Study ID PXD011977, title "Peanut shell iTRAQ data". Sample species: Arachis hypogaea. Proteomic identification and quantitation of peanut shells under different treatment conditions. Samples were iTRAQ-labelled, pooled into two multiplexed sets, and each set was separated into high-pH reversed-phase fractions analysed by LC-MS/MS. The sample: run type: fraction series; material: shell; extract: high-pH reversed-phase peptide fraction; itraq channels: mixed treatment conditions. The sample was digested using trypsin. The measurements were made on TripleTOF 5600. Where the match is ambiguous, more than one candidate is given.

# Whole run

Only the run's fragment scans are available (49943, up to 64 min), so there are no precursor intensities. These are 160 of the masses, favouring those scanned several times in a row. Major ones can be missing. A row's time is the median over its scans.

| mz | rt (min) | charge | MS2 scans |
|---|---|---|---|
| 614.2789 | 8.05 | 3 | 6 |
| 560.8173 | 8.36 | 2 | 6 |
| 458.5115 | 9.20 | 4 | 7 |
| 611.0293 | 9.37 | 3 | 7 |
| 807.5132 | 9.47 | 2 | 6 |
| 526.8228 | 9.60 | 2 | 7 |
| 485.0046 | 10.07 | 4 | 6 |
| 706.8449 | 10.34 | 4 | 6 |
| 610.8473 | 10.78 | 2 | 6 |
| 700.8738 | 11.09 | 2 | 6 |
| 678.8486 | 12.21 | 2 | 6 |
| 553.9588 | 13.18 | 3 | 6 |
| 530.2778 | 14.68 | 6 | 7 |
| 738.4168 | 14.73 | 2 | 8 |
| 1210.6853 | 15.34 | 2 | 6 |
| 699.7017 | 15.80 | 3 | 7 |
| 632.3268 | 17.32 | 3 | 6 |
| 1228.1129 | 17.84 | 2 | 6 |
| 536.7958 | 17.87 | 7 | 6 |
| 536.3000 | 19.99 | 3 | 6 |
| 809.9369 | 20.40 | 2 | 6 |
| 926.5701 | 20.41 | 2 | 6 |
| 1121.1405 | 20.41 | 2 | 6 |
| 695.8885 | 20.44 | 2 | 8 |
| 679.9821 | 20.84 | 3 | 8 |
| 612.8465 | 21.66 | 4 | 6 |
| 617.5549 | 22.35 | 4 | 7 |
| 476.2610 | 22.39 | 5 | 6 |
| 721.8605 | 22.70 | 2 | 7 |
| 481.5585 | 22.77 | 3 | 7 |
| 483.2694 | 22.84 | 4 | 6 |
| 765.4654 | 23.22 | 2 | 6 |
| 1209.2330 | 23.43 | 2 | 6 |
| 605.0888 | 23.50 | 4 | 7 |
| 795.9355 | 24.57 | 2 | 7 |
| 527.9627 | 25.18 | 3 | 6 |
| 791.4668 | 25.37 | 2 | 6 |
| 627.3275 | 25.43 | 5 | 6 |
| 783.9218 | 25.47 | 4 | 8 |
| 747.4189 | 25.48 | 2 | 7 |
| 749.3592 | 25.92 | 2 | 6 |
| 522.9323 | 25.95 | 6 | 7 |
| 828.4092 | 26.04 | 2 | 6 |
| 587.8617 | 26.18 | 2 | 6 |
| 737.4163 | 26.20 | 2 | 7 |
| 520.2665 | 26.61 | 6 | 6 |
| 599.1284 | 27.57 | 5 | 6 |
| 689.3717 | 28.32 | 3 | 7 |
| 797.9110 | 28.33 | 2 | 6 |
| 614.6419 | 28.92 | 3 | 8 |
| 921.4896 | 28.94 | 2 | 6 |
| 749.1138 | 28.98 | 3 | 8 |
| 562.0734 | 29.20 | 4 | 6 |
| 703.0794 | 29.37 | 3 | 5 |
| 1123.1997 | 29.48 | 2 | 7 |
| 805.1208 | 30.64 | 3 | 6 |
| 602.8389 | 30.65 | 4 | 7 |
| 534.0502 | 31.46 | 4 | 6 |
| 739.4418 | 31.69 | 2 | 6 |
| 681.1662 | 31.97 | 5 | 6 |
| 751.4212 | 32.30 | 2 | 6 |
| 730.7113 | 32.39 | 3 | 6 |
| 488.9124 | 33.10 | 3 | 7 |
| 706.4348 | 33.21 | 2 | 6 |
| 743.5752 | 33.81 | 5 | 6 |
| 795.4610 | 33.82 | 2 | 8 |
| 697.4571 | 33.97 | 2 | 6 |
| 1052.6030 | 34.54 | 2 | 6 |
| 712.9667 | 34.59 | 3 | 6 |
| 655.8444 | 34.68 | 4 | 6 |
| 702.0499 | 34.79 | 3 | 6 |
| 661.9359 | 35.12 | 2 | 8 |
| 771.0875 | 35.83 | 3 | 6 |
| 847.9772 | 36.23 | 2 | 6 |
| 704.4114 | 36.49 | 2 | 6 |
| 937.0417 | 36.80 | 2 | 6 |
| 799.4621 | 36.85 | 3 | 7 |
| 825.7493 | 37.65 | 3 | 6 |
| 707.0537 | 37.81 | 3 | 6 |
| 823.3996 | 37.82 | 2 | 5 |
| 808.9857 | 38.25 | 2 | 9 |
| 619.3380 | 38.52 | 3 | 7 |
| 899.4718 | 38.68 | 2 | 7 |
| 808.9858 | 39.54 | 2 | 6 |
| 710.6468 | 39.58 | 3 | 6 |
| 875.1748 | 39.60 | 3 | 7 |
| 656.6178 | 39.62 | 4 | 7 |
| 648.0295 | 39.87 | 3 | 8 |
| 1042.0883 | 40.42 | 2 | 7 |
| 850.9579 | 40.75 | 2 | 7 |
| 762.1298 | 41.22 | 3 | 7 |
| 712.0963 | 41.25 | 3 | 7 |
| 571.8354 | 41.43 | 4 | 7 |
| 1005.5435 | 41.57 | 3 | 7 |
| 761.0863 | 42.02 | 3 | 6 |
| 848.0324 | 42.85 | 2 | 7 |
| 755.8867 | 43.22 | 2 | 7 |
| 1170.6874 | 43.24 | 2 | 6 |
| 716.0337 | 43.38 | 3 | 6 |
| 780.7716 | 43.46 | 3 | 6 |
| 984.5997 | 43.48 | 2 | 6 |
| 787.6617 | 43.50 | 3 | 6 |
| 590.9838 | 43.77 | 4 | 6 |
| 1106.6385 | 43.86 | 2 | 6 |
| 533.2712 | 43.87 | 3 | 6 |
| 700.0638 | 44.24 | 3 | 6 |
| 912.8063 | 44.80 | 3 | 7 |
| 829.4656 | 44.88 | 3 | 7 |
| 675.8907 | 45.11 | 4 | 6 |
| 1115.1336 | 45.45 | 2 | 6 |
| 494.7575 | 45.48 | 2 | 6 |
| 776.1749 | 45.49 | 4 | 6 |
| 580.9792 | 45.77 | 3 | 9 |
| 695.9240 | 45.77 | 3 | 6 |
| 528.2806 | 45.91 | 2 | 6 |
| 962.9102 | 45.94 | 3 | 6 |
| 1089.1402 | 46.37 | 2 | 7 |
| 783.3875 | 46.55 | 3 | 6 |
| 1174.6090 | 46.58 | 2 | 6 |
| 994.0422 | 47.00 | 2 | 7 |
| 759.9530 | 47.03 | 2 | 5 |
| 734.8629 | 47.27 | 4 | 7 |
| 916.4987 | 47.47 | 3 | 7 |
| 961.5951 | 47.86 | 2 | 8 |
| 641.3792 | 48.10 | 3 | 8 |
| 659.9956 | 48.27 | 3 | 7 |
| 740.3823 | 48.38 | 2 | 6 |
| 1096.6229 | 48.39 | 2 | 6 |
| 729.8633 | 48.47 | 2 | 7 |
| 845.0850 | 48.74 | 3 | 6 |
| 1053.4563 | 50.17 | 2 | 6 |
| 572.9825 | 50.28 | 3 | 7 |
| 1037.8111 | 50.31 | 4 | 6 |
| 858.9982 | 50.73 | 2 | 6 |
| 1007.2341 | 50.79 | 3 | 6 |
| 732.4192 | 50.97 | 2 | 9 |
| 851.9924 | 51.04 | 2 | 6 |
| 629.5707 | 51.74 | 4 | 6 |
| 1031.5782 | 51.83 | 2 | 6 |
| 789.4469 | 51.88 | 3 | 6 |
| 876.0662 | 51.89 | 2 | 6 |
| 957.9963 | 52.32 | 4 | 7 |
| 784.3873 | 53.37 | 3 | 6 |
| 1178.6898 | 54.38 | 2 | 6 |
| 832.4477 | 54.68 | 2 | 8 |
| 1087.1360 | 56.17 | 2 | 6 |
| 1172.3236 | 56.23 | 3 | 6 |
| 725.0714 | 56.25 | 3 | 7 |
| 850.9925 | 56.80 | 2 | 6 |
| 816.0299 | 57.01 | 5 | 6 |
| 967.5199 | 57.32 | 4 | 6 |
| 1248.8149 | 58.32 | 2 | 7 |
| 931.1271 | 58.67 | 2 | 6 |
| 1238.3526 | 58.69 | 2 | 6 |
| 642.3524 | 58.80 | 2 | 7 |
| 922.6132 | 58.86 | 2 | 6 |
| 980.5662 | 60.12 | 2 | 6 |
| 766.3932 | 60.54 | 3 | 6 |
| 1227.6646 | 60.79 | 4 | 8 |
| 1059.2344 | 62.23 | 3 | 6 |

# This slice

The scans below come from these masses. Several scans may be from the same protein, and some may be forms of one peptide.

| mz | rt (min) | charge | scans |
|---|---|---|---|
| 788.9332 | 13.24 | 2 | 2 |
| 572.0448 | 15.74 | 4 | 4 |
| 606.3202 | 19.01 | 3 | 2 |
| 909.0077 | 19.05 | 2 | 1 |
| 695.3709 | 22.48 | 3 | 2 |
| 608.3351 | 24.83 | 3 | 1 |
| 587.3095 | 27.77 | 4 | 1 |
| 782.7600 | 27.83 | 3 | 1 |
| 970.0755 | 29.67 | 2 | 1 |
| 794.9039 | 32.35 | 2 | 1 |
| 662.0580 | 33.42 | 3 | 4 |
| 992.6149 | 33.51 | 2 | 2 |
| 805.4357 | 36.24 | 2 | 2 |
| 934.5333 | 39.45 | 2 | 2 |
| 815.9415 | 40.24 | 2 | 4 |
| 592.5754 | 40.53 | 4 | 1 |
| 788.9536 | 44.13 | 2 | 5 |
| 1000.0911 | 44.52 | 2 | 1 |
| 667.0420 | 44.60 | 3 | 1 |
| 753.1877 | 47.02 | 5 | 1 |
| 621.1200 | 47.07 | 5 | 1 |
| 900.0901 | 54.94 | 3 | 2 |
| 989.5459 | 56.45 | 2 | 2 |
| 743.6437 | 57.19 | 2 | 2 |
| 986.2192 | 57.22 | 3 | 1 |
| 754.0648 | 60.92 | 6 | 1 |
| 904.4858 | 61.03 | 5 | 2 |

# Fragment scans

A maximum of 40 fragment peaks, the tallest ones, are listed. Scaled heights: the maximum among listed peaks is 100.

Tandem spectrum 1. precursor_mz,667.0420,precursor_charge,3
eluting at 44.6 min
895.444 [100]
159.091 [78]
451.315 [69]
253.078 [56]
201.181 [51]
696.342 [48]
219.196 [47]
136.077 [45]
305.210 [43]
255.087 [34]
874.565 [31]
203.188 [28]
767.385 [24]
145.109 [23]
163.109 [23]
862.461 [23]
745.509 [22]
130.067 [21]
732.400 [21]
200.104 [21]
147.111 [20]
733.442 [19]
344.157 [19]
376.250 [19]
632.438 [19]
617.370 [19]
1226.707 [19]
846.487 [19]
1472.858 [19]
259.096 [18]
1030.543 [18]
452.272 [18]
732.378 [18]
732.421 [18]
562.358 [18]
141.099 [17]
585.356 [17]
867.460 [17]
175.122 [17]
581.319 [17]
Peak assignments:
- y1 +K[iTRAQ8plex], 451.315
- b1 +[iTRAQ8plex]-F, 452.272
- b2 +E, 581.319
- b3 +D, 696.342
- b4 +A, 767.385
- b5 +Q, 895.444
- y2-NH3, 562.358
- immonium W, 159.091
- intact tag, 305.210
Best hit: [iTRAQ8plex]-FEDAQWLLIQK[iTRAQ8plex]
Estimated confidence: 99%
From: Transcription elongation factor spt6 (Ahy_B06g083641, A0A444YQ51)

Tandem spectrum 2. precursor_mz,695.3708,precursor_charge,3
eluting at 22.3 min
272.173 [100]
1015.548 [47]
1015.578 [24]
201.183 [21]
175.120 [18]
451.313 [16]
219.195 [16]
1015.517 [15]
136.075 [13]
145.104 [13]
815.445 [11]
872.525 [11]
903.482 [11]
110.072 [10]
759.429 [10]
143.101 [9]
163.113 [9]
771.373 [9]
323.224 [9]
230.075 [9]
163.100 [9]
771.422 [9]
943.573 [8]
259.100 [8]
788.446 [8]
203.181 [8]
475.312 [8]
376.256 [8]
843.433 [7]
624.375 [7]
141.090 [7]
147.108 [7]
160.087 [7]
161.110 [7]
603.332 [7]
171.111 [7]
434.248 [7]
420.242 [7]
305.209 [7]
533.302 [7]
Peak assignments:
- y1 +R, 175.120
- y2 +P, 272.173
- b6, 624.375
- b9 +YLD, 1015.548
- immonium Y, 136.075
Best hit: ISGRPLYLDVQATSPVDPR
Estimated confidence: 60%
Runners-up: something else - 40%
From: Aminotransferase class V domain-containing protein (Ahy_B05g079754, A0A444ZAT5), if the peptide is right

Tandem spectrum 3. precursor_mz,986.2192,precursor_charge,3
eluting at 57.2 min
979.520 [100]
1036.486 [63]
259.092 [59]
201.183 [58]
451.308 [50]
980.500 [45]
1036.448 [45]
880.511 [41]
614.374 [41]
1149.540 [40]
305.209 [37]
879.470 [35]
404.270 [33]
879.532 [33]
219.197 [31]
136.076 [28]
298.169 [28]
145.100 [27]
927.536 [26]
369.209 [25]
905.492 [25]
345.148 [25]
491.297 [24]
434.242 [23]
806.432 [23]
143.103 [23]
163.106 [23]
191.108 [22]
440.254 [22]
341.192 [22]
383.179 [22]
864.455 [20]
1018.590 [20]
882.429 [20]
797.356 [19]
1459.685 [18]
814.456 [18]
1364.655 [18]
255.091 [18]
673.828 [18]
Peak assignments:
- y1 +K[iTRAQ8plex], 451.308
- y2 +Y, 614.374
- y4 +EA, 814.456
- y5 +I, 927.536
- y16 2+, 1018.590
- b7, 1036.486
- b8 +I, 1149.540
- b10 +QS, 1364.655
- b11-H2O, 1459.685
- internal-PSLA, 369.209
- immonium Y, 136.076
- intact tag, 305.209
Best hit: [iTRAQ8plex]-VTEDDGDIQSLPSLAALIEAYK[iTRAQ8plex]
Estimated confidence: 90%
From: GrpE protein homolog (Ahy_A08g038343, A0A445BT74)

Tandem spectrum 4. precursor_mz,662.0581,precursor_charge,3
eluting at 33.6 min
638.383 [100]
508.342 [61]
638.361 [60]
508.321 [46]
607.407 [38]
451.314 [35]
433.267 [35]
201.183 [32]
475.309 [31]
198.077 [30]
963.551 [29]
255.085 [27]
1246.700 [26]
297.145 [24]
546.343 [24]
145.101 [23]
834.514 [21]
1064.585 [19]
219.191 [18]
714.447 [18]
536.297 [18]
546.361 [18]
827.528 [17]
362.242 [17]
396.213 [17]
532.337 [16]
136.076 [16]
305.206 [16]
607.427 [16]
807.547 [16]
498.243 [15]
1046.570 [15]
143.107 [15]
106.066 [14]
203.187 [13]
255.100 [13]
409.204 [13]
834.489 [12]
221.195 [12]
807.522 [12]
Peak assignments:
- y1 +K[iTRAQ8plex], 451.314
- y2 +G, 508.342
- y3 +V, 607.407
- y5 +SI, 807.522
- b2 +[iTRAQ8plex]-GL, 475.309
- b3 +Y, 638.383
- b5 +PV, 834.514
- b6 +E, 963.551
- b7 +T, 1064.585
- b7-H2O, 1046.570
- b9-H2O, 1246.700
- immonium Y, 136.076
Best hit: [iTRAQ8plex]-GLYPVETISIVGK[iTRAQ8plex]
Estimated confidence: 99%
From: Pyruvate kinase (Ahy_B09g098675, A0A444XSJ2)

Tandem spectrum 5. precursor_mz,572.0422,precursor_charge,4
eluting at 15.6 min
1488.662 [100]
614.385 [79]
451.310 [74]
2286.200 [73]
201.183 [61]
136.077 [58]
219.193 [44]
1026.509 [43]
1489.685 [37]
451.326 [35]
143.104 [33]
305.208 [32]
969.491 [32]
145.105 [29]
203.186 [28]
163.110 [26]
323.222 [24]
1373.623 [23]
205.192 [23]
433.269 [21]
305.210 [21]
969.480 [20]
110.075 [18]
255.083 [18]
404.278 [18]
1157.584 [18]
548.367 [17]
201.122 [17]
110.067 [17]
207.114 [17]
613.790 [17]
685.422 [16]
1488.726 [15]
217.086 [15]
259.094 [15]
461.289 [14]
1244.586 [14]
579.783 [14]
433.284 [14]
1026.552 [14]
Peak assignments:
- y1 +K[iTRAQ8plex], 451.326
- y2 +Y, 614.385
- y8, 1244.586
- y8-H2O 2+, 613.790
- immonium Y, 136.077
Best hit: [iTRAQ8plex]-EVFSC[Carbamidomethyl]LDTSDPDYK[iTRAQ8plex] at M+1
Estimated confidence: 50%
Runners-up: something else - 50%
From: BED-type domain-containing protein (Ahy_A01g001245, A0A445EMG9), if the peptide is right

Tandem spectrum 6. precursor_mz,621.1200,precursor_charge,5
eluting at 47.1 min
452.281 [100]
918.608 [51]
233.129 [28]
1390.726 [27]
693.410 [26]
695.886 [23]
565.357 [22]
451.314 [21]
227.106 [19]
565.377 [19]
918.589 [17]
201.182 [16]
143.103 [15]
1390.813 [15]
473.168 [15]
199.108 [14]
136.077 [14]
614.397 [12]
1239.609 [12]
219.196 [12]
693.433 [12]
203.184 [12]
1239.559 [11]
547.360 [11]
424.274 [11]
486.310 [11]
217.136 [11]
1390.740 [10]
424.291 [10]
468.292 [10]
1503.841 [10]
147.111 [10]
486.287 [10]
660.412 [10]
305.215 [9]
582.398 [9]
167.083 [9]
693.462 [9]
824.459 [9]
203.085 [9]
Peak assignments:
- y1 +K[iTRAQ8plex], 451.314
- y5, 918.608
- y9, 1390.740
- y9 2+, 695.886
- y10 +I, 1503.841
- b1 +[iTRAQ8plex]-F, 452.281
- b2 +L, 565.357
- b3 +Q, 693.433
- b4 +M, 824.459
- b8, 1239.609
- b2-H2O, 547.360
- a1, 424.291
- internal-PT, 199.108
- internal-MA, 203.085
- internal-PTLR, 468.292
- internal-PEMD, 473.168
- immonium Y, 136.077
Best hit: [iTRAQ8plex]-FLQMADDNPYVIPEMDPTLRK[iTRAQ8plex]
Estimated confidence: 90%
From: 2-oxoglutarate dehydrogenase, mitochondrial (Ahy_A04g017206, A0A445DAA8)

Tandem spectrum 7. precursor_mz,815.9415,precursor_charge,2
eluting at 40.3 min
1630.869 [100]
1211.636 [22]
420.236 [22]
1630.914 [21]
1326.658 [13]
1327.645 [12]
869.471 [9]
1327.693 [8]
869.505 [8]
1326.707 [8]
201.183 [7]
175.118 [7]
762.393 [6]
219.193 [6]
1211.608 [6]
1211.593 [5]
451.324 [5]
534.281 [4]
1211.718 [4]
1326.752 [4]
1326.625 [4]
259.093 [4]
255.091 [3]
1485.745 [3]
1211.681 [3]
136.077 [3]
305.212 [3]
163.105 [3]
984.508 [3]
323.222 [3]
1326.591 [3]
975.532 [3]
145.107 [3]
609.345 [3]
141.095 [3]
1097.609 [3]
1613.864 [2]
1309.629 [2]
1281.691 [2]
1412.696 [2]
Peak assignments:
- y1 +R, 175.118
- y5, 609.345
- y7 +FL, 869.471
- y8 +D, 984.508
- y9 +I, 1097.609
- y10 +N, 1211.636
- b1 +[iTRAQ8plex]-N[Deamidated], 420.236
- b2 +N, 534.281
- b4 +ID, 762.393
- p, 1630.869
- immonium Y, 136.077
- intact tag, 305.212
Best hit: [iTRAQ8plex]-N[Deamidated]NIDFLSLYAR
Estimated confidence: 99%
From: Pyruvate kinase (Ahy_B09g098675, A0A444XSJ2)

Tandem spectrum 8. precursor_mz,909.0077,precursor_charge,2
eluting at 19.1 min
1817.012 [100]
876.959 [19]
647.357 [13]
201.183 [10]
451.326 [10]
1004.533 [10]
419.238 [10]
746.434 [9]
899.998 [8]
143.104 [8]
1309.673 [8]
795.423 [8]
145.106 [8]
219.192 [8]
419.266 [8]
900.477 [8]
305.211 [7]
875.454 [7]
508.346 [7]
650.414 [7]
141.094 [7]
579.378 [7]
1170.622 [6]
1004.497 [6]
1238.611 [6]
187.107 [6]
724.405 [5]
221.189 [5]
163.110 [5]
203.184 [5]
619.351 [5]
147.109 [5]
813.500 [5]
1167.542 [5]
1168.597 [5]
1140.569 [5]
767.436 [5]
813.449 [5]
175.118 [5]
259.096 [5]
Peak assignments:
- y1 +K[iTRAQ8plex], 451.326
- y2 +G, 508.346
- y3 +A, 579.378
- y4 +A, 650.414
- y8, 1170.622
- b3 +[iTRAQ8plex]-NLD, 647.357
- b4 +V, 746.434
- b6 +EE, 1004.533
- b8 +YA, 1238.611
- b9 +A, 1309.673
- p-H2O 2+, 899.998
- p-NH3 2+, 900.477
- intact tag, 305.211
Best hit: [iTRAQ8plex]-NLDVEEYAAGK[iTRAQ8plex]
Estimated confidence: 99%
From: Transcription elongation factor spt6 (Ahy_B06g083641, A0A444YQ51)

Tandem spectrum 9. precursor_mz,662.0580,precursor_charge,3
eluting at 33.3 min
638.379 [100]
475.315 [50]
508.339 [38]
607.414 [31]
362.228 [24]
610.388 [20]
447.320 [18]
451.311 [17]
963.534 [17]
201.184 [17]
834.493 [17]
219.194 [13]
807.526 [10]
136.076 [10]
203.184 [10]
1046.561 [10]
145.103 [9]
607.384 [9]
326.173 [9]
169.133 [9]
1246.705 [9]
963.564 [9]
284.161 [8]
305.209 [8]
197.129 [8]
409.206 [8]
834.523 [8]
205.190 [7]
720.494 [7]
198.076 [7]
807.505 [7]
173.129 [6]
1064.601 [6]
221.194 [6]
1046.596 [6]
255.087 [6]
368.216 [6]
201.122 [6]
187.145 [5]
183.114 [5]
Same precursor as scan 4 and at about the same time. The peaks in common include scan 4's b2, b3, b6, b7, y1, y2, y3 and y5.
Peak assignments:
- y1 +K[iTRAQ8plex], 451.311
- y2 +G, 508.339
- y3 +V, 607.414
- y4 +I, 720.494
- y5 +S, 807.526
- b1 +[iTRAQ8plex]-G, 362.228
- b2 +L, 475.315
- b3 +Y, 638.379
- b5 +PV, 834.493
- b6 +E, 963.534
- b7 +T, 1064.601
- b7-H2O, 1046.596
- b9-H2O, 1246.705
- a2, 447.320
- a3, 610.388
- internal-PV-CO, 169.133
- internal-IS-CO, 173.129
- internal-IS-H2O, 183.114
- internal-PV, 197.129
- internal-IS, 201.122
- immonium Y, 136.076
- intact tag, 305.209
Best hit: [iTRAQ8plex]-GLYPVETISIVGK[iTRAQ8plex]
Estimated confidence: 99%
From: Pyruvate kinase (Ahy_B09g098675, A0A444XSJ2)

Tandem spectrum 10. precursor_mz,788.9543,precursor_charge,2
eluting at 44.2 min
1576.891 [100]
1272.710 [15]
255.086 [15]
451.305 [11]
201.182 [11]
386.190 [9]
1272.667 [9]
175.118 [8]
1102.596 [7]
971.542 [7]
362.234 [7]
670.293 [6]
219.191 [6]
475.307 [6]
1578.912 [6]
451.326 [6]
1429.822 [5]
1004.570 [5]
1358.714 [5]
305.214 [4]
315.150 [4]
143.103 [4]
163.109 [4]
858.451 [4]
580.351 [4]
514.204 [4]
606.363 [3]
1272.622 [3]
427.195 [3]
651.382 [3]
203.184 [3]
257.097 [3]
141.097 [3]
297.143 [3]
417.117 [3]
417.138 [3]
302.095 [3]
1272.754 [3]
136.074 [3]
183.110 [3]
Peak assignments:
- y1 +R, 175.118
- y9, 971.542
- y10 +M, 1102.596
- b1 +[iTRAQ8plex]-G, 362.234
- b3 +LM, 606.363
- b7, 1004.570
- p, 1576.891
- intact tag, 305.214
Best hit: [iTRAQ8plex]-GLMLGVELVADR
Estimated confidence: 90%
From: alanine--glyoxylate transaminase (Ahy_B02g061478, A0A445AL94)

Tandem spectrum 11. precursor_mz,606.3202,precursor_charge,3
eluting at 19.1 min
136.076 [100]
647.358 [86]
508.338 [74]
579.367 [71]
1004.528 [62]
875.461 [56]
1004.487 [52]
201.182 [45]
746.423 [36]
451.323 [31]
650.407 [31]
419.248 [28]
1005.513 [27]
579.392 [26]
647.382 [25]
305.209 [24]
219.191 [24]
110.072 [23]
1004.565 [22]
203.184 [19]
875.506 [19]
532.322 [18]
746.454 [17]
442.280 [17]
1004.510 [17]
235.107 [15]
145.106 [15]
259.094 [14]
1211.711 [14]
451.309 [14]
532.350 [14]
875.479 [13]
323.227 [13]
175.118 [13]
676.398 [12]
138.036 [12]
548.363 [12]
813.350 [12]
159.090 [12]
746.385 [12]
Same neutral mass as scan 8, in a different charge state and at about the same time. The peaks in common include scan 8's b3, b4, b6, y1, y2, y3 and y4.
Peak assignments:
- y1 +K[iTRAQ8plex], 451.323
- y2 +G, 508.338
- y3 +A, 579.367
- y4 +A, 650.407
- b1 +[iTRAQ8plex]-N, 419.248
- b2 +L, 532.350
- b3 +D, 647.358
- b4 +V, 746.423
- b5 +E, 875.479
- b6 +E, 1004.528
- internal-YA, 235.107
- immonium Y, 136.076
- intact tag, 305.209
Best hit: [iTRAQ8plex]-NLDVEEYAAGK[iTRAQ8plex]
Estimated confidence: 99%
From: Transcription elongation factor spt6 (Ahy_B06g083641, A0A444YQ51)

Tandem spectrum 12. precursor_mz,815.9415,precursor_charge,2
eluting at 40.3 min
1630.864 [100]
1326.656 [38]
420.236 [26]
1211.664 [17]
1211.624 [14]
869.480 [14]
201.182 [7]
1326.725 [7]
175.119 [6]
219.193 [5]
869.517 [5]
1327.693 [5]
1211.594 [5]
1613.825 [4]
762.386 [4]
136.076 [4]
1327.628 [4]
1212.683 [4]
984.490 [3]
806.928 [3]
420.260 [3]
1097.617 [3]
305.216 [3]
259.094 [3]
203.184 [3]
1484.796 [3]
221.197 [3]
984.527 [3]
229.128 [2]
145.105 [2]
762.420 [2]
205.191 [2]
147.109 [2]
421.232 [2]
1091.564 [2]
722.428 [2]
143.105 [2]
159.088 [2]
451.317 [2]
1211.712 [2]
Same precursor as scan 7 and at about the same time. Shared peaks include scan 7's b1, b4, y1, y7, y8, y9 and y10.
Peak assignments:
- y1 +R, 175.119
- y6, 722.428
- y7 +F, 869.480
- y8 +D, 984.527
- y9 +I, 1097.617
- y10 +N, 1211.624
- b1 +[iTRAQ8plex]-N[Deamidated], 420.236
- b4 +NID, 762.386
- y2-NH3, 229.128
- b7-H2O, 1091.564
- p-H2O 2+, 806.928
- p, 1630.864
- immonium Y, 136.076
Best hit: [iTRAQ8plex]-N[Deamidated]NIDFLSLYAR
Estimated confidence: 99%
From: Pyruvate kinase (Ahy_B09g098675, A0A444XSJ2)

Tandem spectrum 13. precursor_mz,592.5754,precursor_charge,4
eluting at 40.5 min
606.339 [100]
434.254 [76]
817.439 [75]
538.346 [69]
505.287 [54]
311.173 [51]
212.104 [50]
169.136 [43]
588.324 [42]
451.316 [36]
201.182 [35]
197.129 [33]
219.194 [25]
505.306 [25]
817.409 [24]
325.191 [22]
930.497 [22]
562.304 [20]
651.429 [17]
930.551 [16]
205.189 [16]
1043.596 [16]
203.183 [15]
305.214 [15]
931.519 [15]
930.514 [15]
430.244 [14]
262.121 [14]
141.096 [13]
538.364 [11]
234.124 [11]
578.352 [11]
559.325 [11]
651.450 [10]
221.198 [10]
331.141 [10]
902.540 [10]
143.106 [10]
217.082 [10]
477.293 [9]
Peak assignments:
- y1 +K[iTRAQ8plex], 451.316
- y2 +S, 538.346
- y3 +L, 651.429
- b1 +[iTRAQ8plex]-E, 434.254
- b2 +A, 505.287
- b3 +T, 606.339
- b5 +PN, 817.439
- b6 +L, 930.514
- b7 +L, 1043.596
- a2, 477.293
- p-NH3 4+, 588.324
- internal-PV, 197.129
- internal-PN, 212.104
- internal-SE, 217.082
- b6 isotope, 931.519
Best hit: [iTRAQ8plex]-EATPNLLPVNFSELSK[iTRAQ8plex]
Estimated confidence: 99%
From: Pyruvate kinase (Ahy_B09g098675, A0A444XSJ2)

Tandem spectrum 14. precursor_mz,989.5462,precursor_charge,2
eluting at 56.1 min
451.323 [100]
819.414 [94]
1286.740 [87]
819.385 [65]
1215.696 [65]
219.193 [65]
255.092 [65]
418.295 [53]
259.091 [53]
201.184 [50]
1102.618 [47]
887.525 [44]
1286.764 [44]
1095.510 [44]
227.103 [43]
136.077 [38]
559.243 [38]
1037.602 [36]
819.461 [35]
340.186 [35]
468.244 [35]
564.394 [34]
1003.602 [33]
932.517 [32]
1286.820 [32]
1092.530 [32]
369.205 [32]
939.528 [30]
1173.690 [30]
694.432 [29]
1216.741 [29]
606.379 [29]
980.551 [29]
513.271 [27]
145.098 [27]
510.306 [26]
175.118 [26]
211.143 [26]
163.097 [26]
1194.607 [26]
Peak assignments: none
Best hit: unidentified

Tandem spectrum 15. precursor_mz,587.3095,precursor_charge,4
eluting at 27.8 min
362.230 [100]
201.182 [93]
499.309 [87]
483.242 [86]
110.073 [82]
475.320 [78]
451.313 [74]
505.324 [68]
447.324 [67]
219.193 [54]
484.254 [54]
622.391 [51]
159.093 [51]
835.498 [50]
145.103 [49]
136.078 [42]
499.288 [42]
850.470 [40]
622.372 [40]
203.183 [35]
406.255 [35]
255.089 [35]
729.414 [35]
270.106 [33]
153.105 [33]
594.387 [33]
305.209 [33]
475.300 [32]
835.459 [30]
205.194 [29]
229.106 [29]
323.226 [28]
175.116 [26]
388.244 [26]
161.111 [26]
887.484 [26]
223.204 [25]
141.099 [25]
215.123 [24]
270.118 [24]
Peak assignments:
- y1 +K[iTRAQ8plex], 451.313
- y5, 835.498
- b1 +[iTRAQ8plex]-G, 362.230
- b2 +L, 475.320
- b3 +F, 622.391
- b5 +PM, 850.470
- a2, 447.324
- a3, 594.387
- immonium H, 110.073
- intact tag, 305.209
Best hit: [iTRAQ8plex]-GLFPMLADPQHPAESK[iTRAQ8plex]
Estimated confidence: 90%
From: Pyruvate kinase (Ahy_B09g098675, A0A444XSJ2)

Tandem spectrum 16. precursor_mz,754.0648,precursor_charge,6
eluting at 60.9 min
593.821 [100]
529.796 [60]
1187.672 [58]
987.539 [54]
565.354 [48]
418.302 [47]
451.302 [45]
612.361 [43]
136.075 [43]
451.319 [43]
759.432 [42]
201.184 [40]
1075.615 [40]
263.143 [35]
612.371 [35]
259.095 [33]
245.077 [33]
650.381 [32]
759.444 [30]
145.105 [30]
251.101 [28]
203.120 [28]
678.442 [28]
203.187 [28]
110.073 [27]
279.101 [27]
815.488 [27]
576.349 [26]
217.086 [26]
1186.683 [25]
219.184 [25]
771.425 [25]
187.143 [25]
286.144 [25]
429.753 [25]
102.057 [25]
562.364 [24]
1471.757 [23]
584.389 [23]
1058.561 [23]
Peak assignments:
- y1 +K[iTRAQ8plex], 451.319
- y2 +N, 565.354
- y3 +I, 678.442
- y4 +H, 815.488
- b1 +[iTRAQ8plex]-I, 418.302
- b3 +GH, 612.371
- b4 +F, 759.444
- b5 2+ +V, 429.753
- b6 +E, 987.539
- b7 2+ +A, 529.796
- b8 2+ +Q, 593.821
- b9 2+ +I, 650.381
- b11 2+ +LE, 771.425
- a3, 584.389
- immonium H, 110.073
- immonium Y, 136.075
Best hit: [iTRAQ8plex]-IGHFVEAQILEAIGIDYVDESEVLTLADEDNHINK[iTRAQ8plex] at M+1
Estimated confidence: 65%
Runners-up: [iTRAQ8plex]-IGHFVEAQILEAIGIDYVDESEVLTLADEDN[Deamidated]HINK[iTRAQ8plex] - 25%
From: pyridoxal 5'-phosphate synthase (glutamine hydrolyzing) (Ahy_A10g051260, A0A444WX78)

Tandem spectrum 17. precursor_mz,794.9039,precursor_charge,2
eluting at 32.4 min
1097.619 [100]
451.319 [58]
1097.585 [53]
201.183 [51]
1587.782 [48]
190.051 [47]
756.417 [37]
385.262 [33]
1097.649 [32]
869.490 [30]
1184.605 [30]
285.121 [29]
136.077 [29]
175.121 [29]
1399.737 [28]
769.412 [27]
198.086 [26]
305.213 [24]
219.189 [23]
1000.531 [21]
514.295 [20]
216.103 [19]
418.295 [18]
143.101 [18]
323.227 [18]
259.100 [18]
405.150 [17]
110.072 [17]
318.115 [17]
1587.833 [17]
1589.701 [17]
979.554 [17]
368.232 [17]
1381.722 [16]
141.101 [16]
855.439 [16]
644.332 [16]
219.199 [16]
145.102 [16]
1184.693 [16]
Peak assignments:
- y1 +R, 175.121
- y3 +PI, 385.262
- y4 +E, 514.295
- y6 +LE, 756.417
- y8 +ML, 1000.531
- y9 +P, 1097.619
- y12 +QSS, 1399.737
- b1 +[Acetyl]-M[Oxidation], 190.051
- b2 +Q, 318.115
- b3 +S, 405.150
- y3-NH3, 368.232
- y12-H2O, 1381.722
Best hit: [Acetyl]-M[Oxidation]QSSPMLLEEPIR
Estimated confidence: 99%
From: Pyruvate kinase (Ahy_B09g098675, A0A444XSJ2)

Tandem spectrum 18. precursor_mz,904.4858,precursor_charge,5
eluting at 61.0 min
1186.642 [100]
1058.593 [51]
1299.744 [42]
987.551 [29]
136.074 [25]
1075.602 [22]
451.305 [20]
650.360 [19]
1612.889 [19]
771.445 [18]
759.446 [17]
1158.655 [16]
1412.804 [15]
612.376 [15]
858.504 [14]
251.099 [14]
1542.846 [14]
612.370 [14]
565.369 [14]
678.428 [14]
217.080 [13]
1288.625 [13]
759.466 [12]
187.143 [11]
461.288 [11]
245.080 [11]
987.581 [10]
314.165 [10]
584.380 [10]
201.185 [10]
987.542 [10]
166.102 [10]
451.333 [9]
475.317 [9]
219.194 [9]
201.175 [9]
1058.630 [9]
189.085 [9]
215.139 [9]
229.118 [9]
Peak assignments:
- y2 +NK[iTRAQ8plex], 565.369
- y8, 1288.625
- b2 +[iTRAQ8plex]-IG, 475.317
- b3 +H, 612.376
- b4 +F, 759.446
- b5 +V, 858.504
- b6 +E, 987.551
- b7 +A, 1058.593
- b8 +Q, 1186.642
- b9 +I, 1299.744
- b9 2+, 650.360
- b10 +L, 1412.804
- b11 2+ +E, 771.445
- b12 +A, 1612.889
- a3, 584.380
- a8, 1158.655
- internal-LT-CO, 187.143
- internal-ES-CO, 189.085
- internal-LT, 215.139
- internal-ES, 217.080
- internal-VE, 229.118
- immonium Y, 136.074
Best hit: [iTRAQ8plex]-IGHFVEAQILEAIGIDYVDESEVLTLADEDNHINK[iTRAQ8plex]
Estimated confidence: 90%
From: pyridoxal 5'-phosphate synthase (glutamine hydrolyzing) (Ahy_A10g051260, A0A444WX78)

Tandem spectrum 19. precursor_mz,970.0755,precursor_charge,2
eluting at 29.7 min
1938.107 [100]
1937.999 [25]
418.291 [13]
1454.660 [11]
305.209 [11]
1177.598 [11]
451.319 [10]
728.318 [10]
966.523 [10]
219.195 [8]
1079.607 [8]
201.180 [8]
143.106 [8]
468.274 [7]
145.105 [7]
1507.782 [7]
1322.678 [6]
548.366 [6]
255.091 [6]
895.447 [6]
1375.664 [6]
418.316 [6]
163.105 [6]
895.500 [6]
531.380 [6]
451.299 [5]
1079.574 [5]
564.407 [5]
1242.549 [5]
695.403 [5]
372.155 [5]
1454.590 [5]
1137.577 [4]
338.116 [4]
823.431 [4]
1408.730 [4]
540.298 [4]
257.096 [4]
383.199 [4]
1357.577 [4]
Peak assignments:
- y1 +K[iTRAQ8plex], 451.319
- y2 +L, 564.407
- y10, 1408.730
- b1 +[iTRAQ8plex]-I, 418.291
- b2 +L, 531.380
- b8, 1177.598
Best hit: [iTRAQ8plex]-ILTEGEDDVVLK[iTRAQ8plex]
Estimated confidence: 90%
From: DRBM domain-containing protein (Ahy_B03g068248, A0A445A937)

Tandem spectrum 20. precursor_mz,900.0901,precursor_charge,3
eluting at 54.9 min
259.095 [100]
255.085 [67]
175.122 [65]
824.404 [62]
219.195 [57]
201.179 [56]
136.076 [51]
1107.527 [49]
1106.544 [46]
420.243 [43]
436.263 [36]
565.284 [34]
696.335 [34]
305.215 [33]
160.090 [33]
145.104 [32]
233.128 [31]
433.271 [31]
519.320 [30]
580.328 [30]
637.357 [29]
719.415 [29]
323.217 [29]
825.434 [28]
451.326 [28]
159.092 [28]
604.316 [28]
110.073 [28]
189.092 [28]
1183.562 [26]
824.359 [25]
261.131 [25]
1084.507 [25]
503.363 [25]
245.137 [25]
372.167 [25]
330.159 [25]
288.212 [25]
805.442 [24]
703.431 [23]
Peak assignments:
- y1 +R, 175.122
- y6, 604.316
- y10, 1106.544
- b2 +[iTRAQ8plex]-ME, 565.284
- b3 +M, 696.335
- b4 +Q, 824.404
- b6 +PY, 1084.507
- b7 +V, 1183.562
- immonium Y, 136.076
Best hit: [iTRAQ8plex]-MEMQPYVFM[Oxidation]DPFEELGMGAR
Estimated confidence: 90%
From: FG-GAP repeat-containing protein (Ahy_B05g079284, A0A444Z9E2)

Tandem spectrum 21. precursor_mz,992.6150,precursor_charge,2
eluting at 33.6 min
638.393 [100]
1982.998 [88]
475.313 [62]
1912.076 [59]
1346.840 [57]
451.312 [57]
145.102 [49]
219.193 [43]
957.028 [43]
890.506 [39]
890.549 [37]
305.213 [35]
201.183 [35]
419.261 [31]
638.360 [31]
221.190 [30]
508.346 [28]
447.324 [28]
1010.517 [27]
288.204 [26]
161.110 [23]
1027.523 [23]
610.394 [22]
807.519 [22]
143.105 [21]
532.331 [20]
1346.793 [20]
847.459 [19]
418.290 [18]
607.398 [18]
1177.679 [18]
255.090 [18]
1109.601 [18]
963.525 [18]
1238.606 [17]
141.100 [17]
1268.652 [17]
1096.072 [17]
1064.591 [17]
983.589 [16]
Same neutral mass as scan 4, at another charge and at about the same time. The peaks in common include scan 4's b2, b3, b7, y1, y2, y3 and y5.
Peak assignments:
- y1 +K[iTRAQ8plex], 451.312
- y2 +G, 508.346
- y3 +V, 607.398
- y5 +SI, 807.519
- y10, 1346.840
- b2 +[iTRAQ8plex]-GL, 475.313
- b3 +Y, 638.393
- b7, 1064.591
- b8 +I, 1177.679
- a2, 447.324
- a3, 610.394
- p-H2O 2+, 983.589
- intact tag, 305.213
Best hit: [iTRAQ8plex]-GLYPVETISIVGK[iTRAQ8plex]
Estimated confidence: 98%
From: Pyruvate kinase (Ahy_B09g098675, A0A444XSJ2)

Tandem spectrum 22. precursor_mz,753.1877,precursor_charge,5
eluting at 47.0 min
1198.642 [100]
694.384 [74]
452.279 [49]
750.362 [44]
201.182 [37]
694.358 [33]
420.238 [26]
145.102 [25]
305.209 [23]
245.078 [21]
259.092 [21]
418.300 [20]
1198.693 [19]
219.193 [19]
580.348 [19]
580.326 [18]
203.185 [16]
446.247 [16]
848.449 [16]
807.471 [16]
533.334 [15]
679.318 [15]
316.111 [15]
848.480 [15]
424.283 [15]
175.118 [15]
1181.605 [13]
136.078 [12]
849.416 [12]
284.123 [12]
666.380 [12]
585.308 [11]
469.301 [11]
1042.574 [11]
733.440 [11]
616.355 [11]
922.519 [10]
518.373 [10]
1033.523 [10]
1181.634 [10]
Peak assignments:
- y1 +R, 175.118
- y11, 1198.642
- b1 +[iTRAQ8plex]-F, 452.279
- b2 +Q, 580.348
- b3 +N, 694.384
- b4 +I, 807.471
- y5-NH3, 585.308
- y11-NH3, 1181.634
- a1, 424.283
- a3, 666.380
- internal-PGE, 284.123
- internal-ADE, 316.111
Best hit: [iTRAQ8plex]-FQNITADEAMEFLSDK[iTRAQ8plex]DPGESIIRPSSR
Estimated confidence: 60%
Runners-up: something else - 40%
From: Transcription elongation factor spt6 (Ahy_B06g083641, A0A444YQ51), if the peptide is right

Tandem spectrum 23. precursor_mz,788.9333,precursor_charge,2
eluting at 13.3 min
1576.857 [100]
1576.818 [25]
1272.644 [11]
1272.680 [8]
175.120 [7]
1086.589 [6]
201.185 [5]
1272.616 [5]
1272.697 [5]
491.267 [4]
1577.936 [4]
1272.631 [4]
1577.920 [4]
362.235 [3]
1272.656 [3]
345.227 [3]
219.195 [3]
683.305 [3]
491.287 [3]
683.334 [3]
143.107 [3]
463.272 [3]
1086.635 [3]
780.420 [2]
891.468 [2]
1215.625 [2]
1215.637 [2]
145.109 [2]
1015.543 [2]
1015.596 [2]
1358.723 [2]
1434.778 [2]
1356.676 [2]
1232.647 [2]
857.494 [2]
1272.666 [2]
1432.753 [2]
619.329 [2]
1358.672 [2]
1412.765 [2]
Peak assignments:
- y1 +R, 175.120
- y3 +AV, 345.227
- y8, 857.494
- y10 +GT, 1015.543
- y11 +A, 1086.589
- y12 +E, 1215.637
- b1 +[iTRAQ8plex]-G, 362.235
- b2 +E, 491.267
- b4 +AG, 619.329
- b10, 1232.647
- b10-NH3, 1215.625
- p-NH3 2+, 780.420
- p, 1576.857
Best hit: [iTRAQ8plex]-GEAGTGNIVEAVR
Estimated confidence: 99%
From: pyridoxal 5'-phosphate synthase (glutamine hydrolyzing) (Ahy_A10g051260, A0A444WX78)

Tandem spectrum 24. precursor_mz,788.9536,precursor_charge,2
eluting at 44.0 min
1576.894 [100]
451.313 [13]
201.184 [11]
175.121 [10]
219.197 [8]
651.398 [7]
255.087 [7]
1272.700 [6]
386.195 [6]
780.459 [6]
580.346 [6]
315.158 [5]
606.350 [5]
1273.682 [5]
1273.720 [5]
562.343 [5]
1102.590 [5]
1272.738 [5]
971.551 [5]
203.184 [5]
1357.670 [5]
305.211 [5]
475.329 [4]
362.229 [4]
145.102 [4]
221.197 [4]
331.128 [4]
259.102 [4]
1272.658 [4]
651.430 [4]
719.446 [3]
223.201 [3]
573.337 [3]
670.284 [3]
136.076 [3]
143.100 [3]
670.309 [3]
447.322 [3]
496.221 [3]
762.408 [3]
The same precursor as scan 10 and at about the same time. Recurring here: scan 10's b1, b3, y1, y9 and y10.
Peak assignments:
- y1 +R, 175.121
- y5, 573.337
- y9, 971.551
- y10 +M, 1102.590
- b1 +[iTRAQ8plex]-G, 362.229
- b3 +LM, 606.350
- b4 +L, 719.446
- a2, 447.322
- p, 1576.894
- intact tag, 305.211
Best hit: [iTRAQ8plex]-GLMLGVELVADR
Estimated confidence: 90%
From: alanine--glyoxylate transaminase (Ahy_B02g061478, A0A445AL94)

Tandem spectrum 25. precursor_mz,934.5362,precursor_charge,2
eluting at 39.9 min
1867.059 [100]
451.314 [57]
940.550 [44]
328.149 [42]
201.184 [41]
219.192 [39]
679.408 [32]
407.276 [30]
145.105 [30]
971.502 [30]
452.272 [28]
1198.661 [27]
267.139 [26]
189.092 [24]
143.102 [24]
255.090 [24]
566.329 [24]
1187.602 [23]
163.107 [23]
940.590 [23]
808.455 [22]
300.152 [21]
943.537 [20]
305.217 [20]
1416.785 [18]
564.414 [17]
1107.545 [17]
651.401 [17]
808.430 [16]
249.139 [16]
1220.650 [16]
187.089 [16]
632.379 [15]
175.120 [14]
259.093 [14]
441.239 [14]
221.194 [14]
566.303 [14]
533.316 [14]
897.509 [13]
Peak assignments:
- y1 +K[iTRAQ8plex], 451.314
- y10, 1416.785
- b1 +[iTRAQ8plex]-F, 452.272
- b3 +GG, 566.329
- b4 +I, 679.408
- b5 +E, 808.455
- b6 +Y, 971.502
Best hit: [iTRAQ8plex]-FGGIEYLGFEK[iTRAQ8plex]
Estimated confidence: 80%
Runners-up: something else - 20%
From: Xaa-Pro aminopeptidase P (Ahy_B06g081049, A0A444YJZ9), if the peptide is right

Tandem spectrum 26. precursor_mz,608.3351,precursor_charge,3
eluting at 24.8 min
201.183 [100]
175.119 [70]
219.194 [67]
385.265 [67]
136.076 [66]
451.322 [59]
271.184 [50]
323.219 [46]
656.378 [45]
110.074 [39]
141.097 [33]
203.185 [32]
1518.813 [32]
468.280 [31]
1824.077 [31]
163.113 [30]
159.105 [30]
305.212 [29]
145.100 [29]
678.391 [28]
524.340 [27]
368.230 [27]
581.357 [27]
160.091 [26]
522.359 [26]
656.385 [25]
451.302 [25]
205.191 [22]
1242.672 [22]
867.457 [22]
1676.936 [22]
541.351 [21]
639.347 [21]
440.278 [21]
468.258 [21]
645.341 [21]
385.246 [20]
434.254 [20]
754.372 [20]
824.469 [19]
Peak assignments:
- y1 +R, 175.119
- y4 +RPI, 541.351
- y4 2+, 271.184
- y5 +D, 656.385
- y11, 1242.672
- y12 2+ +I, 678.391
- b1 +[iTRAQ8plex]-Y, 468.280
- b2 +I, 581.357
- y3-NH3, 368.230
- y4-NH3, 524.340
- y5-NH3, 639.347
- y6-NH3, 754.372
- y7-NH3, 867.457
- b11-NH3, 1518.813
- a1, 440.278
- internal-GTIL, 385.246
- immonium Y, 136.076
- intact tag, 305.212
Best hit: [iTRAQ8plex]-YISGTILDDRPIR
Estimated confidence: 90%
From: Nuclear cap-binding protein subunit 2 (Ahy_A08g039853, A0A445BXG8)

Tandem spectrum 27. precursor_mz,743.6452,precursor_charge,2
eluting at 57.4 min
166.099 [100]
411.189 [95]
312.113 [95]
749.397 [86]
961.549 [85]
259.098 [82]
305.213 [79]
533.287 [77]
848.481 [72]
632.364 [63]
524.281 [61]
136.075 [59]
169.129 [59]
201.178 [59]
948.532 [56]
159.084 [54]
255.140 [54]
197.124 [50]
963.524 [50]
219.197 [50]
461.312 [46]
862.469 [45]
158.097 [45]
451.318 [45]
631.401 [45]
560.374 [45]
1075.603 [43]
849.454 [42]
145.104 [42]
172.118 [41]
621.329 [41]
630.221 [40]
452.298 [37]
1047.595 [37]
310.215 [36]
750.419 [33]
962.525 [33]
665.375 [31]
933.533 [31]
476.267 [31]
Peak assignments: none
Best hit: no reliable match

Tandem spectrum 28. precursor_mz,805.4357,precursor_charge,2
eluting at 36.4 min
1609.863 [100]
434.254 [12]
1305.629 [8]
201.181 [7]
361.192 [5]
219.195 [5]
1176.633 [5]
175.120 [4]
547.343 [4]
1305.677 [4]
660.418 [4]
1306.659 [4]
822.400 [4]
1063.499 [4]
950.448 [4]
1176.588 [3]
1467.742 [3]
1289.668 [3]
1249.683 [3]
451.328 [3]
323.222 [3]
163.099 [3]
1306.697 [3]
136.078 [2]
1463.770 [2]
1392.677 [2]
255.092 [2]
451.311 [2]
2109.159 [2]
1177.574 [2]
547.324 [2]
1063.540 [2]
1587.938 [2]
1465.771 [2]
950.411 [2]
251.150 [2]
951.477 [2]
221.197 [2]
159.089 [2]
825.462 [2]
Peak assignments:
- y1 +R, 175.120
- y2 +W, 361.192
- y6, 822.400
- y7 +Q, 950.448
- y8 +I, 1063.540
- y9 +L, 1176.633
- b1 +[iTRAQ8plex]-E, 434.254
- b2 +L, 547.343
- b3 +I, 660.418
- b8, 1249.683
- immonium W, 159.089
Best hit: [iTRAQ8plex]-ELIQGFQEWR
Estimated confidence: 99%
From: Transcription elongation factor spt6 (Ahy_B06g083641, A0A444YQ51)

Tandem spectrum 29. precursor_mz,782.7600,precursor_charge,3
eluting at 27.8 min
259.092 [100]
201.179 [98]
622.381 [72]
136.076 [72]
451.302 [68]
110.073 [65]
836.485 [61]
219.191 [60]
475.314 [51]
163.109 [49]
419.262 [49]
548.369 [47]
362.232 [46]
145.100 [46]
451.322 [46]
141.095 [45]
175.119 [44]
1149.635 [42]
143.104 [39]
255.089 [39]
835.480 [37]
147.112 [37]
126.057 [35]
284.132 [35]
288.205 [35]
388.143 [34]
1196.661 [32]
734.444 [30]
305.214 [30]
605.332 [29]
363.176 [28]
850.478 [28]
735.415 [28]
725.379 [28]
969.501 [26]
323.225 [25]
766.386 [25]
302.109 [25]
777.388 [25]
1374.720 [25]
Same neutral mass as scan 15, in a different charge state and at about the same time. Shared peaks include scan 15's b1, b2, b3, b5, y1 and y5.
Peak assignments:
- y1 +K[iTRAQ8plex], 451.322
- y5, 835.480
- b1 +[iTRAQ8plex]-G, 362.232
- b2 +L, 475.314
- b3 +F, 622.381
- b5 +PM, 850.478
- b8 +LAD, 1149.635
- b10 +PQ, 1374.720
- internal-PQH, 363.176
- immonium H, 110.073
- intact tag, 305.214
Best hit: [iTRAQ8plex]-GLFPMLADPQHPAESK[iTRAQ8plex]
Estimated confidence: 99%
From: Pyruvate kinase (Ahy_B09g098675, A0A444XSJ2)

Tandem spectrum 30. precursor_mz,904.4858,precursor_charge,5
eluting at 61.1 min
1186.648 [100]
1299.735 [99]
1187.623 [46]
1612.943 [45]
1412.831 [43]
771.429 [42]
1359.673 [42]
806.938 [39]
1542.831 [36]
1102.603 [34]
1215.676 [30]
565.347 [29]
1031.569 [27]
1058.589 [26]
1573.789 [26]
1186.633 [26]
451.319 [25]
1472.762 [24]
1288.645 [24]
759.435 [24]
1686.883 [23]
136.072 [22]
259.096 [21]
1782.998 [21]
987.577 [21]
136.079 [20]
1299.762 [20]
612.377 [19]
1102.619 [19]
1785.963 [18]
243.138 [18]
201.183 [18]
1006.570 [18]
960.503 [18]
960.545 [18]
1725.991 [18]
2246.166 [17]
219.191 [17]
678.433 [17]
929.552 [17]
Same precursor as scan 18 and at about the same time. The peaks in common include scan 18's b3, b4, b7, b8, b9, b10, b11 2+ and y8.
Peak assignments:
- y1 +K[iTRAQ8plex], 451.319
- y3 +IN, 678.433
- y5 +NH, 929.552
- y8 +DED, 1288.645
- y9 +A, 1359.673
- y10 +L, 1472.762
- y11 +T, 1573.789
- y12 +L, 1686.883
- y13 +V, 1785.963
- b3 +[iTRAQ8plex]-IGH, 612.377
- b4 +F, 759.435
- b7 +VEA, 1058.589
- b8 +Q, 1186.648
- b9 +I, 1299.735
- b10 +L, 1412.831
- b11 2+ +E, 771.429
- b12 2+ +A, 806.938
- b13 +I, 1725.991
- b14 +G, 1782.998
Best hit: [iTRAQ8plex]-IGHFVEAQILEAIGIDYVDESEVLTLADEDNHINK[iTRAQ8plex]
Estimated confidence: 99%
From: pyridoxal 5'-phosphate synthase (glutamine hydrolyzing) (Ahy_A10g051260, A0A444WX78)

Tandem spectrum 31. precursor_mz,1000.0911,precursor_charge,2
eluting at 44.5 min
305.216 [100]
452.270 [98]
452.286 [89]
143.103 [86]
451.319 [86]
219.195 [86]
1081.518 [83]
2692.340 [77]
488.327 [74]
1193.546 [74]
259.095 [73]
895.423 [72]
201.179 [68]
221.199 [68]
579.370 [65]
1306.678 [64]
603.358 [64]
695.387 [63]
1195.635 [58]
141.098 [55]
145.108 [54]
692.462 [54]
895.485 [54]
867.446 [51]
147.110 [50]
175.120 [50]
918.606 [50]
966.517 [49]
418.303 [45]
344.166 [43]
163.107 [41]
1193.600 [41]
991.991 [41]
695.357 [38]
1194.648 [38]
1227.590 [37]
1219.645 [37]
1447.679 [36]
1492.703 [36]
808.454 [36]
Peak assignments:
- y1 +K[iTRAQ8plex], 451.319
- y2 +Q, 579.370
- y3 +I, 692.462
- b1 +[iTRAQ8plex]-F, 452.286
- b6, 1081.518
- intact tag, 305.216
Best hit: [iTRAQ8plex]-FEDAQWLLIQK[iTRAQ8plex]
Estimated confidence: 98%
From: Transcription elongation factor spt6 (Ahy_B06g083641, A0A444YQ51)

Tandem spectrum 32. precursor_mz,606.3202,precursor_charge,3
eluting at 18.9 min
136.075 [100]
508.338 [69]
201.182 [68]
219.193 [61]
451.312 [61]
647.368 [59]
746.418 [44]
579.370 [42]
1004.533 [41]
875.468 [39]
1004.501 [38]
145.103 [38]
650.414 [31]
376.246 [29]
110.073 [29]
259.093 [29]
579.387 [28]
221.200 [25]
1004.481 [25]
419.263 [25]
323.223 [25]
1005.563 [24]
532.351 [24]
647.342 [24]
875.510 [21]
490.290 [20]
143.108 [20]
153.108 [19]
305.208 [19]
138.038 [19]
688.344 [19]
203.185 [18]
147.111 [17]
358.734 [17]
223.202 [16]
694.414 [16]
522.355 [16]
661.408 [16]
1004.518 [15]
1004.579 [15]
Same precursor as scan 11 and at about the same time. Recurring here: scan 11's b3, b5, b6, y1, y2, y3 and y4.
Peak assignments:
- y1 +K[iTRAQ8plex], 451.312
- y2 +G, 508.338
- y3 +A, 579.370
- y4 +A, 650.414
- b1 +[iTRAQ8plex]-N, 419.263
- b3 +LD, 647.368
- b5 +VE, 875.468
- b6 +E, 1004.518
- immonium Y, 136.075
Best hit: [iTRAQ8plex]-NLDVEEYAAGK[iTRAQ8plex]
Estimated confidence: 99%
From: Transcription elongation factor spt6 (Ahy_B06g083641, A0A444YQ51)

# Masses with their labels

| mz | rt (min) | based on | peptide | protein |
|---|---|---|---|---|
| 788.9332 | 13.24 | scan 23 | [iTRAQ8plex]-GEAGTGNIVEAVR | pyridoxal 5'-phosphate synthase (glutamine hydrolyzing) (A0A444WX78) |
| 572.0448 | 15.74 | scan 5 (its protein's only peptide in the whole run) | [iTRAQ8plex]-EVFSC[Carbamidomethyl]LDTSDPDYK[iTRAQ8plex] at M+1 (only a guess) | BED-type domain-containing protein (A0A445EMG9), if the peptide is right (rests on one peptide) |
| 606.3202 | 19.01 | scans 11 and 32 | [iTRAQ8plex]-NLDVEEYAAGK[iTRAQ8plex] | Transcription elongation factor spt6 (A0A444YQ51) |
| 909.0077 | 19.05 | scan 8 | [iTRAQ8plex]-NLDVEEYAAGK[iTRAQ8plex] | Transcription elongation factor spt6 (A0A444YQ51) |
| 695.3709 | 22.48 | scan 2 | ISGRPLYLDVQATSPVDPR (uncertain) | Aminotransferase class V domain-containing protein (A0A444ZAT5), if the peptide is right |
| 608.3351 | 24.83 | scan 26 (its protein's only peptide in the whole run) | [iTRAQ8plex]-YISGTILDDRPIR | Nuclear cap-binding protein subunit 2 (A0A445BXG8) (rests on one peptide) |
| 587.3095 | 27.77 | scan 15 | [iTRAQ8plex]-GLFPMLADPQHPAESK[iTRAQ8plex] | Pyruvate kinase (A0A444XSJ2) |
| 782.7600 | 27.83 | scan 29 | [iTRAQ8plex]-GLFPMLADPQHPAESK[iTRAQ8plex] | Pyruvate kinase (A0A444XSJ2) |
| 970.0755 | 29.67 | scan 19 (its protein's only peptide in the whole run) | [iTRAQ8plex]-ILTEGEDDVVLK[iTRAQ8plex] | DRBM domain-containing protein (A0A445A937) (rests on one peptide) |
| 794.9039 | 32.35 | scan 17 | [Acetyl]-M[Oxidation]QSSPMLLEEPIR | Pyruvate kinase (A0A444XSJ2) |
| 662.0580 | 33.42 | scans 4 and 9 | [iTRAQ8plex]-GLYPVETISIVGK[iTRAQ8plex] | Pyruvate kinase (A0A444XSJ2) |
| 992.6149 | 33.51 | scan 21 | [iTRAQ8plex]-GLYPVETISIVGK[iTRAQ8plex] | Pyruvate kinase (A0A444XSJ2) |
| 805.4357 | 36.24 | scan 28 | [iTRAQ8plex]-ELIQGFQEWR | Transcription elongation factor spt6 (A0A444YQ51) |
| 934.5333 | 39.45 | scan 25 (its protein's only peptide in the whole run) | [iTRAQ8plex]-FGGIEYLGFEK[iTRAQ8plex] (uncertain) | Xaa-Pro aminopeptidase P (A0A444YJZ9), if the peptide is right (rests on one peptide) |
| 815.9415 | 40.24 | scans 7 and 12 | [iTRAQ8plex]-N[Deamidated]NIDFLSLYAR | Pyruvate kinase (A0A444XSJ2) |
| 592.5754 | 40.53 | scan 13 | [iTRAQ8plex]-EATPNLLPVNFSELSK[iTRAQ8plex] | Pyruvate kinase (A0A444XSJ2) |
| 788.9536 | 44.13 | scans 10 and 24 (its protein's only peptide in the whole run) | [iTRAQ8plex]-GLMLGVELVADR | alanine--glyoxylate transaminase (A0A445AL94) (rests on one peptide) |
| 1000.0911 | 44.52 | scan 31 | [iTRAQ8plex]-FEDAQWLLIQK[iTRAQ8plex] | Transcription elongation factor spt6 (A0A444YQ51) |
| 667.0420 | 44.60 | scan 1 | [iTRAQ8plex]-FEDAQWLLIQK[iTRAQ8plex] | Transcription elongation factor spt6 (A0A444YQ51) |
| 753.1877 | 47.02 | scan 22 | [iTRAQ8plex]-FQNITADEAMEFLSDK[iTRAQ8plex]DPGESIIRPSSR (uncertain) | Transcription elongation factor spt6 (A0A444YQ51), if the peptide is right |
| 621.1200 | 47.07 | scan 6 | [iTRAQ8plex]-FLQMADDNPYVIPEMDPTLRK[iTRAQ8plex] | 2-oxoglutarate dehydrogenase, mitochondrial (A0A445DAA8) |
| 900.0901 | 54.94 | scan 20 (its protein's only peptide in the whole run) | [iTRAQ8plex]-MEMQPYVFM[Oxidation]DPFEELGMGAR | FG-GAP repeat-containing protein (A0A444Z9E2) (rests on one peptide) |
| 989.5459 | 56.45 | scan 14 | unlabelled | - |
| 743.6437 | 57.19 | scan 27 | unlabelled | - |
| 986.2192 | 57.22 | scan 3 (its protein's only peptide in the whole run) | [iTRAQ8plex]-VTEDDGDIQSLPSLAALIEAYK[iTRAQ8plex] | GrpE protein homolog (A0A445BT74) (rests on one peptide) |
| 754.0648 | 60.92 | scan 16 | [iTRAQ8plex]-IGHFVEAQILEAIGIDYVDESEVLTLADEDNHINK[iTRAQ8plex] at M+1 (uncertain) | pyridoxal 5'-phosphate synthase (glutamine hydrolyzing) (A0A444WX78) |
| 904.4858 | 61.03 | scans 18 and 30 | [iTRAQ8plex]-IGHFVEAQILEAIGIDYVDESEVLTLADEDNHINK[iTRAQ8plex] | pyridoxal 5'-phosphate synthase (glutamine hydrolyzing) (A0A444WX78) |

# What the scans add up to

- Scans 1, 8, 11, 28, 31 and 32: 3 peptides of Transcription elongation factor spt6 (Ahy_B06g083641, A0A444YQ51). These scans cover residues 621-631, 1067-1077 and 1092-1101 of its 1647 residues. Scan 22 may belong here too.
- Scans 4, 7, 9, 12, 13, 15, 17, 21 and 29: 5 peptides of Pyruvate kinase (Ahy_B09g098675, A0A444XSJ2). These scans cover residues 15-27, 139-154, 233-243, 366-378 and 479-494 of its 540 residues.
- Scans 16, 18, 23 and 30: 2 peptides of pyridoxal 5'-phosphate synthase (glutamine hydrolyzing) (Ahy_A10g051260, A0A444WX78). These scans cover residues 100-134 and 166-178 of its 309 residues.